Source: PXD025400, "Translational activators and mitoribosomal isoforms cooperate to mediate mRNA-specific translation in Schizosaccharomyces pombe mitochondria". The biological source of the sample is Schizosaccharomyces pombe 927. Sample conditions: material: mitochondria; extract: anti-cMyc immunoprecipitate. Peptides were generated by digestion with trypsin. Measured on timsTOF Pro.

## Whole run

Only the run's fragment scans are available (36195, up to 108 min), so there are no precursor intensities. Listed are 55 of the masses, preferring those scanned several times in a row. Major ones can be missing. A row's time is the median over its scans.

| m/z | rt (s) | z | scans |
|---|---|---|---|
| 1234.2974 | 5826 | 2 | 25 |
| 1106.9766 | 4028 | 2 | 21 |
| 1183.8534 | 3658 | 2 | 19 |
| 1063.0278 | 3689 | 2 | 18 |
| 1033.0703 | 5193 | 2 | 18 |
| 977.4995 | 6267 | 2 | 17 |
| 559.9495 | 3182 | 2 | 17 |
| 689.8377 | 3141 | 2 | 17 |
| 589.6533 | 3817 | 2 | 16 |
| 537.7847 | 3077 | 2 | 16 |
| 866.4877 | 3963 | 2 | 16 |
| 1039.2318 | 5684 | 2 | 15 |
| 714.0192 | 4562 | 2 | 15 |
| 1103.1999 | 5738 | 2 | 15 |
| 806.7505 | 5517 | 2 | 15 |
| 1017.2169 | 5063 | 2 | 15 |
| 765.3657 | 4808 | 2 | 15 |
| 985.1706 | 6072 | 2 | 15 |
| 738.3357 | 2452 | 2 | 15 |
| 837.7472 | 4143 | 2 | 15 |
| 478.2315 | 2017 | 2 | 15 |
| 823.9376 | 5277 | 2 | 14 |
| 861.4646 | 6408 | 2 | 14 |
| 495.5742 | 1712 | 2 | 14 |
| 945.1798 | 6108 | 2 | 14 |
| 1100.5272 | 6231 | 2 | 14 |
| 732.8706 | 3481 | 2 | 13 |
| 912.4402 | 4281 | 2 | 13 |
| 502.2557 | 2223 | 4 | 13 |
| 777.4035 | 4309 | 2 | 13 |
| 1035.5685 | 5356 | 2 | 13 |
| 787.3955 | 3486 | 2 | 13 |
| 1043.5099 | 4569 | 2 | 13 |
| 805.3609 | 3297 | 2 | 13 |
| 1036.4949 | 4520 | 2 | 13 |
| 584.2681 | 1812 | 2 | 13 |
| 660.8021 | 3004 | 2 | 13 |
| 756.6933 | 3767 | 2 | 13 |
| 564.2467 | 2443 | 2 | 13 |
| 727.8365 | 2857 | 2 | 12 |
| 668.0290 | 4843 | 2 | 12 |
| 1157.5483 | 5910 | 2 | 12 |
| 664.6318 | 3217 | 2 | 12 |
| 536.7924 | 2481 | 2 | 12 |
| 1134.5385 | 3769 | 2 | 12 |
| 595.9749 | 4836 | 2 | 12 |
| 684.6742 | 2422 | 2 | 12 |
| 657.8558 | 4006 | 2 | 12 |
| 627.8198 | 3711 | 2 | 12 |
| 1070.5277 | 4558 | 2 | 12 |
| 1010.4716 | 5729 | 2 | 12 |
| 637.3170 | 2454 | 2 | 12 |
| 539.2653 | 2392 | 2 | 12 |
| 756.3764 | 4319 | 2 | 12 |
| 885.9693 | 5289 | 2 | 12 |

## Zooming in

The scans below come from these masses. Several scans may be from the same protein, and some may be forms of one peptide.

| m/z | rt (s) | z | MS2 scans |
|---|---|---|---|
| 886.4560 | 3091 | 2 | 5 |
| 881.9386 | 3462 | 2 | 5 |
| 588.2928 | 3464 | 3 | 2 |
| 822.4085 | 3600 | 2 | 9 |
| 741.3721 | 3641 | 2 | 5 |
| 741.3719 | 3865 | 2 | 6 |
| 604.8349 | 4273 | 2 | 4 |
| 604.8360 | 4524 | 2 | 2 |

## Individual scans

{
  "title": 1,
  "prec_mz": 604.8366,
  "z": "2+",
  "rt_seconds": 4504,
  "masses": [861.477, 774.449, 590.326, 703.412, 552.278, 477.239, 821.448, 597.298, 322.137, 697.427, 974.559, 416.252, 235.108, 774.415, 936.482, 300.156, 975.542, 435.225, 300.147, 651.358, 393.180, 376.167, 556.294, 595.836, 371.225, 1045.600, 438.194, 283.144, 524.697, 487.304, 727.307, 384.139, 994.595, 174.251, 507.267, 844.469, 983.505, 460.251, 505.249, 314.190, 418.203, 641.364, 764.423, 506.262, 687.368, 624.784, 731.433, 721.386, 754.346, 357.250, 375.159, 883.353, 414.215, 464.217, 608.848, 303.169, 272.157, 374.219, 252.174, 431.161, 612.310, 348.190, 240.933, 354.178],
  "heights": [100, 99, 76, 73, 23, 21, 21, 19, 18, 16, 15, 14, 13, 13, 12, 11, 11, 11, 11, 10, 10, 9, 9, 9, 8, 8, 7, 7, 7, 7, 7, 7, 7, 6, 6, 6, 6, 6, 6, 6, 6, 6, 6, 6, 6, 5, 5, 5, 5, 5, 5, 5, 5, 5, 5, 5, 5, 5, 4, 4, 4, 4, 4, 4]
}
Fragment assignments: 235.108 b2; 348.190 b3; 435.225 b4; 477.239 y4; 506.262 b5; 590.326 y5; 595.836 precursor-H2O++; 703.412 y6; 774.449 y7; 861.477 y8; 974.559 y9; 1045.600 y10
Rank 1: YALSAILSNTR
Est. probability: 99%
Protein: Glycerol dehydrogenase 1 (gld1, O13702)

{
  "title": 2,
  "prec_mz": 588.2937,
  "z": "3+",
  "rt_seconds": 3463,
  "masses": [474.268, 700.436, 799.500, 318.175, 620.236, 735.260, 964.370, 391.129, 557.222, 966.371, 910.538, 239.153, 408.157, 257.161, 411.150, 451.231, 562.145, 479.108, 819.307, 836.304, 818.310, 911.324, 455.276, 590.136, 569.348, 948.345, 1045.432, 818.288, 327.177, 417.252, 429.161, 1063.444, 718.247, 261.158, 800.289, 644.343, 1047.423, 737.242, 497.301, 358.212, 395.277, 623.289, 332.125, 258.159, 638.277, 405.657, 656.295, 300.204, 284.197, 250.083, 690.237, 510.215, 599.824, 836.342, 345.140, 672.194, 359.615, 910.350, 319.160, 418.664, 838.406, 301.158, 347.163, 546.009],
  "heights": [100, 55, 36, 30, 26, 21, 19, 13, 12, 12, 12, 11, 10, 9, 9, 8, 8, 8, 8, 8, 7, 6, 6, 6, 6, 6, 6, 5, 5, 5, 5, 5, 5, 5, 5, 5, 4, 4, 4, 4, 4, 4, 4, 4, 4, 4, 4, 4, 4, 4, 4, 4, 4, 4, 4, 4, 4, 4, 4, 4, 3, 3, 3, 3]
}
Fragment assignments: 239.153 b2-H2O; 257.161 b2; 261.158 y3; 284.197 int IIG; 318.175 y4; 345.140 int DTQ; 359.615 b6-NH3++; 391.129 b3-NH3; 408.157 b3; 417.252 y5; 418.664 b7++; 429.161 int PDDT; 474.268 y6; 479.108 int C[+47.9847]PDD; 557.222 int PDDTQ; 620.236 b5; 656.295 int PDDTQV; 700.436 y8; 718.247 b6-NH3; 735.260 b6; 799.500 y9; 818.288 b7-H2O; 836.304 b7; 910.538 y10-NH3; 964.370 b8; 1045.432 b9-H2O; 1063.444 b9
Rank 1: KQC[+47.9847]PDDTQVIIGVGGGK
Est. probability: 90%
Protein: Glycerol dehydrogenase 1 (gld1, O13702)

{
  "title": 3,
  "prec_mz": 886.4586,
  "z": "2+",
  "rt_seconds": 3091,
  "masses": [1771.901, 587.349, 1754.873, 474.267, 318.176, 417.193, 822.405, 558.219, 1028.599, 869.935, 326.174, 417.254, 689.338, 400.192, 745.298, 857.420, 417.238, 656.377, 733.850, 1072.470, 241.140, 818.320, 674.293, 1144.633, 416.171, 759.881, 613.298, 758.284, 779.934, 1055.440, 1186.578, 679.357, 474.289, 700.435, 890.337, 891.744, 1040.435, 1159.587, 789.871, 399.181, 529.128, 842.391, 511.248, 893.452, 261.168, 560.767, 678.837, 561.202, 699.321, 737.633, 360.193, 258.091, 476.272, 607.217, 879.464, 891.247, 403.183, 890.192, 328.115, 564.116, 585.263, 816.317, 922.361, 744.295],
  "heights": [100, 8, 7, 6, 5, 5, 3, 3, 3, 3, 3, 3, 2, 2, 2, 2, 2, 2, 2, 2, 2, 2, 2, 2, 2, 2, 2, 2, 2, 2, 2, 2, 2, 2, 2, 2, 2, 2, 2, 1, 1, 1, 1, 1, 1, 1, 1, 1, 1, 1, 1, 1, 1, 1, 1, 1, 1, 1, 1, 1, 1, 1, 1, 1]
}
Relative to scan 2, this peptide measures about 9.04 Da heavier. Shared peaks include scan 2's y4, y6 and y8. Moved by the same mass: scan 2's b3 to 417.193, b6 to 744.295, b9 to 1072.470.
Fragment assignments: 318.176 y4; 399.181 b3-H2O; 417.193 b3; 417.238 y5; 474.267 y6; 587.349 y7; 700.435 y8; 744.295 b6; 822.405 y16++; 1028.599 y11; 1055.440 b9-NH3; 1072.470 b9; 1771.901 precursor
Rank 1: KQC[+57.0215]PDDTQVIIGVGGGK
Est. probability: 99%
Protein: Glycerol dehydrogenase 1 (gld1, O13702)

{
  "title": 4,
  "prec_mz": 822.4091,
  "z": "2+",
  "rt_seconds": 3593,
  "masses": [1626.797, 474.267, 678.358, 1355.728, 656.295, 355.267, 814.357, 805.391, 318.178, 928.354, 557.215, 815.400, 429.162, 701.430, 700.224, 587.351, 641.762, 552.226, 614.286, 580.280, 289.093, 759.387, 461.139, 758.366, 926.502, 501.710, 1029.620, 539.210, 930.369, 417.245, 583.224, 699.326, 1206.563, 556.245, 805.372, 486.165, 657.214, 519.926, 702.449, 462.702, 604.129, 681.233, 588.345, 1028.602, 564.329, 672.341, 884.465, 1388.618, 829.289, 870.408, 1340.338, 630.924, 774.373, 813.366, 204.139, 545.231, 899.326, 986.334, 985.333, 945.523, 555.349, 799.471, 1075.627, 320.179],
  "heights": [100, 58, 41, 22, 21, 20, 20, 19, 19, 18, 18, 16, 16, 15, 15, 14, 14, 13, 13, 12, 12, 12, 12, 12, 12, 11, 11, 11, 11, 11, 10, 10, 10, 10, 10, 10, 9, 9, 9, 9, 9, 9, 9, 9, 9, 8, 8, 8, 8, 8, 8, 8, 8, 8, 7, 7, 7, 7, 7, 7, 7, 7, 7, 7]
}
Compared with scan 3, the neutral mass is about 128.10 Da lighter. The peaks in common include that scan's y4, y5, y6, y7 and y11. Moved by the same mass, divided by the ion's charge: scan 3's b3 to 289.093 (b2 here), y16++ to 758.366 (y15++ here).
Fragment assignments: 289.093 b2; 318.178 y4; 417.245 y5; 429.162 int PDDT; 474.267 y6; 557.215 int PDDTQ; 587.351 y7; 678.358 y14++; 700.224 b6-NH3; 758.366 y15++; 1028.602 y11; 1355.728 y14
Rank 1: QC[+57.0215]PDDTQVIIGVGGGK
Est. probability: 90%
Protein: Glycerol dehydrogenase 1 (gld1, O13702)

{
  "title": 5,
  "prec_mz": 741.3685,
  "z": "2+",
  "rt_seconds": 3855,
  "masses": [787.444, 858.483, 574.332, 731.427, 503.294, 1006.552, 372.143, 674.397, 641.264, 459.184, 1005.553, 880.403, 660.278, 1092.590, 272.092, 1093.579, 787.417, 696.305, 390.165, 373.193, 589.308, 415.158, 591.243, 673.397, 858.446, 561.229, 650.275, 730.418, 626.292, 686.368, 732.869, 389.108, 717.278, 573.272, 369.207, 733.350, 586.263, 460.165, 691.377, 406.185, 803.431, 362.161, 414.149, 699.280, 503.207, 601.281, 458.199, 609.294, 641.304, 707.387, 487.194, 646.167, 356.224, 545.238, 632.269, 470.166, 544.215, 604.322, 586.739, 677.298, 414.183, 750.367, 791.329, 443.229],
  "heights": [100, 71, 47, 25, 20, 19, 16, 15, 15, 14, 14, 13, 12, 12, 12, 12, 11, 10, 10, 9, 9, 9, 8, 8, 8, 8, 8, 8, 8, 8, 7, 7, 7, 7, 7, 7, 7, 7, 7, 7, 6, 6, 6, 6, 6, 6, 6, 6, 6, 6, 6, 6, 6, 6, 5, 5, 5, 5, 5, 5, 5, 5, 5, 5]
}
Fragment assignments: 272.092 b3-NH3; 390.165 b4; 459.184 b5-H2O; 460.165 b5-NH3; 503.294 y5; 574.332 y6; 673.397 y7; 677.298 b7-H2O; 730.418 y8; 732.869 precursor-NH3++; 787.444 y9; 791.329 b9-H2O; 858.483 y10; 1005.553 y11; 1092.590 y12
Rank 1: SNSTSFAGGVASIAGR
Est. probability: 99%
Protein: Glycerol dehydrogenase 1 (gld1, O13702)

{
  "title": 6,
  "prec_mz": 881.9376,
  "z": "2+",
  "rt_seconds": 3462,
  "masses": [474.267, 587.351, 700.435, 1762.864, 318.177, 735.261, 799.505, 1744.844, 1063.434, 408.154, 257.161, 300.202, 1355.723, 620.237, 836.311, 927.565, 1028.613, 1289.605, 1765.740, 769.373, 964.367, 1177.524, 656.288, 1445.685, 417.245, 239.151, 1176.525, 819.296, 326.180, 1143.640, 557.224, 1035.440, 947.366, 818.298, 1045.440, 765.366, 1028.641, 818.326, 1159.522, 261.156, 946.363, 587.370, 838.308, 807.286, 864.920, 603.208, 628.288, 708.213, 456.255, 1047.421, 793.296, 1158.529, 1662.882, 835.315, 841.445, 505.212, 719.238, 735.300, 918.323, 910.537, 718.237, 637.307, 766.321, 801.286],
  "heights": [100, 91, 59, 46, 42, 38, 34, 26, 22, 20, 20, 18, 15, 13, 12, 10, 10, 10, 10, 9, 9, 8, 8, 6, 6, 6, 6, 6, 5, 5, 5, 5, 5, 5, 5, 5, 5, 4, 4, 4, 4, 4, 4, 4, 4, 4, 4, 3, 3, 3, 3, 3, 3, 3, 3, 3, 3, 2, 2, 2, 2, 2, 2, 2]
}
Same neutral mass as scan 2, at another charge and at about the same time. Recurring here: that scan's b8, b9, y3, y4, y5, y6, y8 and y9.
Fragment assignments: 239.151 b2-H2O; 257.161 b2; 261.156 y3; 318.177 y4; 408.154 b3; 417.245 y5; 474.267 y6; 505.212 b4; 557.224 int PDDTQ; 587.351 y7; 603.208 b5-NH3; 620.237 b5; 656.288 int PDDTQV; 700.435 y8; 718.237 b6-NH3; 735.261 b6; 799.505 y9; 818.298 b7-H2O; 836.311 b7; 910.537 y10-NH3; 927.565 y10; 946.363 b8-H2O; 964.367 b8; 1028.613 y11; 1035.440 a9; 1045.440 b9-H2O; 1063.434 b9; 1143.640 y12; 1176.525 b10; 1289.605 b11; 1355.723 y14; 1445.685 b13; 1762.864 precursor
Rank 1: KQC[+47.9847]PDDTQVIIGVGGGK
Est. probability: 90%
Protein: Glycerol dehydrogenase 1 (gld1, O13702)

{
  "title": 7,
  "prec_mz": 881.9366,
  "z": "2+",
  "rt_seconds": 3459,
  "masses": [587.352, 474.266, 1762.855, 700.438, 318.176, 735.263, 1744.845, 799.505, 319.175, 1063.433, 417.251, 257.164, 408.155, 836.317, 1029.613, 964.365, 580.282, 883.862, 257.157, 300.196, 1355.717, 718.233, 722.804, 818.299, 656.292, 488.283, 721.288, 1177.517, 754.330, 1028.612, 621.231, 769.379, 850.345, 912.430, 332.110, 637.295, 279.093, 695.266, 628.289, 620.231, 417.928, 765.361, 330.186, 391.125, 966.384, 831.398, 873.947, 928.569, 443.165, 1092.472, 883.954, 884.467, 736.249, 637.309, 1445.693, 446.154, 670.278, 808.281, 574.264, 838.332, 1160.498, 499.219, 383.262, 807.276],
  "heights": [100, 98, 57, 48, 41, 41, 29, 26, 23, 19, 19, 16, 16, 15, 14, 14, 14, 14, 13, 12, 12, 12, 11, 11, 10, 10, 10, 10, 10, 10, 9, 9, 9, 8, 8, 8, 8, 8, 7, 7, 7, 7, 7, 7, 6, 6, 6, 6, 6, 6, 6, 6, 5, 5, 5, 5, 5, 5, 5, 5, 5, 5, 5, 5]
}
The same neutral mass as scan 2, at another charge and at about the same time. Shared peaks include that scan's b7, b8, b9, y4, y5, y6, y8 and y9.
Fragment assignments: 257.164 b2; 318.176 y4; 332.110 int DDT; 391.125 b3-NH3; 408.155 b3; 417.251 y5; 474.266 y6; 587.352 y7; 620.231 b5; 656.292 int PDDTQV; 700.438 y8; 718.233 b6-NH3; 735.263 b6; 799.505 y9; 818.299 b7-H2O; 836.317 b7; 964.365 b8; 1028.612 y11; 1063.433 b9; 1355.717 y14; 1445.693 b13; 1762.855 precursor
Rank 1: KQC[+47.9847]PDDTQVIIGVGGGK
Est. probability: 85%
Protein: Glycerol dehydrogenase 1 (gld1, O13702)

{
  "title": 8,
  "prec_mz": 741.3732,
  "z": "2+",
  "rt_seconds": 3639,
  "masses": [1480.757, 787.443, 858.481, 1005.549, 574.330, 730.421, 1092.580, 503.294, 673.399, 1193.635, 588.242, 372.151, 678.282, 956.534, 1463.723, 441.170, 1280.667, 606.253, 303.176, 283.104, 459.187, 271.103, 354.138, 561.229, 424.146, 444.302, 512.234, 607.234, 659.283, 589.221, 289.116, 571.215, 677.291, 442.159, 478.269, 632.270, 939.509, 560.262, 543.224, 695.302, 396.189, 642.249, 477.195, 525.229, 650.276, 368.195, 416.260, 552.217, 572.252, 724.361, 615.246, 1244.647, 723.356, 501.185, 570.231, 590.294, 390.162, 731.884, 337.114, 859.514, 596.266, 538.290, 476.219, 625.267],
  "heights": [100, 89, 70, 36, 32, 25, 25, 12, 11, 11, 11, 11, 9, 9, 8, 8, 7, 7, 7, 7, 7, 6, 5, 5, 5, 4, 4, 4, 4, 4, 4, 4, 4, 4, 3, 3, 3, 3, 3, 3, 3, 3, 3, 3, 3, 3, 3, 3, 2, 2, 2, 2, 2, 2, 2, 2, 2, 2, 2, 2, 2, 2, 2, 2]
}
The same precursor as scan 5, but 4 min earlier. Recurring here: scan 5's y5, y6, y7, y8, y9, y10, y11 and y12.
Fragment assignments: 271.103 b3-H2O; 289.116 b3; 303.176 y3; 372.151 b4-H2O; 390.162 b4; 416.260 y4; 459.187 b5-H2O; 477.195 b5; 503.294 y5; 574.330 y6; 606.253 b6-H2O; 607.234 b6-NH3; 673.399 y7; 677.291 b7-H2O; 695.302 b7; 730.421 y8; 787.443 y9; 858.481 y10; 1005.549 y11; 1092.580 y12; 1193.635 y13; 1280.667 y14
Rank 1: SNSTSFAGGVASIAGR
Est. probability: 99%
Protein: Glycerol dehydrogenase 1 (gld1, O13702)

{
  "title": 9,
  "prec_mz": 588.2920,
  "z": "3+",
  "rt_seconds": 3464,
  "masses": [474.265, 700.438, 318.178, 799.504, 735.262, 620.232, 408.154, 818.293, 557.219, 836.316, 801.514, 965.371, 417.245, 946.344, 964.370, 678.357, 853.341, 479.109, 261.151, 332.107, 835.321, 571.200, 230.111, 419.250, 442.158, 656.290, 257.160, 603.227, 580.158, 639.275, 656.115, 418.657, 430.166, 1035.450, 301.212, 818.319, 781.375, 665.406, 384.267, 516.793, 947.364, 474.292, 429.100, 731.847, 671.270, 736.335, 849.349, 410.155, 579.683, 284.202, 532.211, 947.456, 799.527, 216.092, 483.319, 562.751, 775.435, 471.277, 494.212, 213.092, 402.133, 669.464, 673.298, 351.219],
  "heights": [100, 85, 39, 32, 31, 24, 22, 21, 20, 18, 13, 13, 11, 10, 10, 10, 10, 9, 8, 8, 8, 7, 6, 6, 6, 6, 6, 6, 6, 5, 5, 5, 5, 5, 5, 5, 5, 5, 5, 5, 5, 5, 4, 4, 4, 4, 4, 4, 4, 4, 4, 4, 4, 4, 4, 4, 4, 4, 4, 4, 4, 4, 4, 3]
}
Same neutral mass as scan 7, at another charge and at about the same time. Shared peaks include that scan's b6, b7, b8, y4, y5, y6, y8 and y9.
Fragment assignments: 230.111 int TQ; 257.160 b2; 261.151 y3; 318.178 y4; 332.107 int DDT; 408.154 b3; 417.245 y5; 418.657 b7++; 474.265 y6; 479.109 int C[+47.9847]PDD; 532.211 b9++; 557.219 int PDDTQ; 620.232 b5; 656.290 int PDDTQV; 678.357 y14++; 700.438 y8; 735.262 b6; 799.504 y9; 818.293 b7-H2O; 836.316 b7; 946.344 b8-H2O; 964.370 b8
Rank 1: KQC[+47.9847]PDDTQVIIGVGGGK
Est. probability: 90%
Protein: Glycerol dehydrogenase 1 (gld1, O13702)

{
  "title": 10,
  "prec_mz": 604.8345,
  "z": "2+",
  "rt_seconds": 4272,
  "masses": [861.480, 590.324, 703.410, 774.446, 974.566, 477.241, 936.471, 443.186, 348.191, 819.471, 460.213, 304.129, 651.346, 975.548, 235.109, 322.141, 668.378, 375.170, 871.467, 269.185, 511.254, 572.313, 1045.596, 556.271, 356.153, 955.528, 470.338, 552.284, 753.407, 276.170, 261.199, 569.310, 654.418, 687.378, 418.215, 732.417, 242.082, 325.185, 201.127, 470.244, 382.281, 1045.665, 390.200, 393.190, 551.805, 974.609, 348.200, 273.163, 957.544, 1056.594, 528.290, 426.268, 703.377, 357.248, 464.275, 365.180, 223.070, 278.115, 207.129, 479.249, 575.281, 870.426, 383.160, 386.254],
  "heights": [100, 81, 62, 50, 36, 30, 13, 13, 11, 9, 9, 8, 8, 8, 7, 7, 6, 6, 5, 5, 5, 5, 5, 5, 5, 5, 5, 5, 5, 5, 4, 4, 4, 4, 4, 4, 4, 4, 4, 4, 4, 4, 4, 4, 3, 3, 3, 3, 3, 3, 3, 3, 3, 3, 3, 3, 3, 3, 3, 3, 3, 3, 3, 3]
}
The same precursor as scan 1, but 4 min earlier. Shared peaks include scan 1's b3, y4, y5, y6, y7, y8, y9 and y10.
Fragment assignments: 235.109 b2; 276.170 y2; 348.191 b3; 460.213 y4-NH3; 477.241 y4; 572.313 y5-H2O; 590.324 y5; 703.410 y6; 732.417 b7; 774.446 y7; 819.471 b8; 861.480 y8; 957.544 y9-NH3; 974.566 y9; 1045.596 y10
Rank 1: YALSAILSNTR
Est. probability: 99%
Protein: Glycerol dehydrogenase 1 (gld1, O13702)

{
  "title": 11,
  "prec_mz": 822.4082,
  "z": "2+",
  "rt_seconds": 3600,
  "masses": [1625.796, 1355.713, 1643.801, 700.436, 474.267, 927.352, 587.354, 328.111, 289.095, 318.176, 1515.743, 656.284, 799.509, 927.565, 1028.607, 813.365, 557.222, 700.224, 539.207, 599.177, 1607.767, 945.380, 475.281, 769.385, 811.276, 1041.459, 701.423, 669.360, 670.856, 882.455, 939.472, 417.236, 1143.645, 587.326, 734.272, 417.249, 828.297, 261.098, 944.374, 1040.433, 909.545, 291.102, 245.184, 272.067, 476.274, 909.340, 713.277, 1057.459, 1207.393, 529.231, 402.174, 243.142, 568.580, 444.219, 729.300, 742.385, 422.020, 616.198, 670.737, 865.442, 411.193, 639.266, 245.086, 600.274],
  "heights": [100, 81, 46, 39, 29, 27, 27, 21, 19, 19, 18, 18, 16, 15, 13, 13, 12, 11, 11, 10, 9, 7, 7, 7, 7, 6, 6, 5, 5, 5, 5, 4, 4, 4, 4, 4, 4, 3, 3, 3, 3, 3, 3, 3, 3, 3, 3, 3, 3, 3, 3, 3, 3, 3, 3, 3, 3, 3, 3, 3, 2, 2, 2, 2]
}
Same precursor as scan 4 and at about the same time. Recurring here: scan 4's b2, y4, y5, y6, y7, y11 and y14.
Fragment assignments: 261.098 a2; 272.067 b2-NH3; 289.095 b2; 318.176 y4; 328.111 int PDD; 417.249 y5; 474.267 y6; 557.222 int PDDTQ; 587.354 y7; 599.177 b5-NH3; 616.198 b5; 656.284 int PDDTQV; 669.360 y14-H2O++; 700.224 b6-NH3; 700.436 y8; 799.509 y9; 828.297 b7-NH3; 927.352 b8-NH3; 927.565 y10; 944.374 b8; 1028.607 y11; 1040.433 b9-NH3; 1057.459 b9; 1143.645 y12; 1355.713 y14; 1515.743 y15; 1643.801 precursor
Rank 1: QC[+57.0215]PDDTQVIIGVGGGK
Est. probability: 99%
Protein: Glycerol dehydrogenase 1 (gld1, O13702)

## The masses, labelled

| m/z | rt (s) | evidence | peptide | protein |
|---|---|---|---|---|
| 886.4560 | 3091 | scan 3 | KQC[+57.0215]PDDTQVIIGVGGGK | gld1 |
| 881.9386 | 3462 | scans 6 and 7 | KQC[+47.9847]PDDTQVIIGVGGGK | gld1 |
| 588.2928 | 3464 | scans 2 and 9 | KQC[+47.9847]PDDTQVIIGVGGGK | gld1 |
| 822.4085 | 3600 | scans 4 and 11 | QC[+57.0215]PDDTQVIIGVGGGK | gld1 |
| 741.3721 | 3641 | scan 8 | SNSTSFAGGVASIAGR | gld1 |
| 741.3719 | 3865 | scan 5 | SNSTSFAGGVASIAGR | gld1 |
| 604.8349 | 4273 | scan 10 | YALSAILSNTR | gld1 |
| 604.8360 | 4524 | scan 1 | YALSAILSNTR | gld1 |

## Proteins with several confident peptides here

- Scans 1, 2, 3, 4, 5, 6, 7, 8, 9, 10 and 11: 4 peptides of Glycerol dehydrogenase 1 (gld1, O13702). These scans cover residues 140-156, 246-261 and 274-284 of its 450 residues.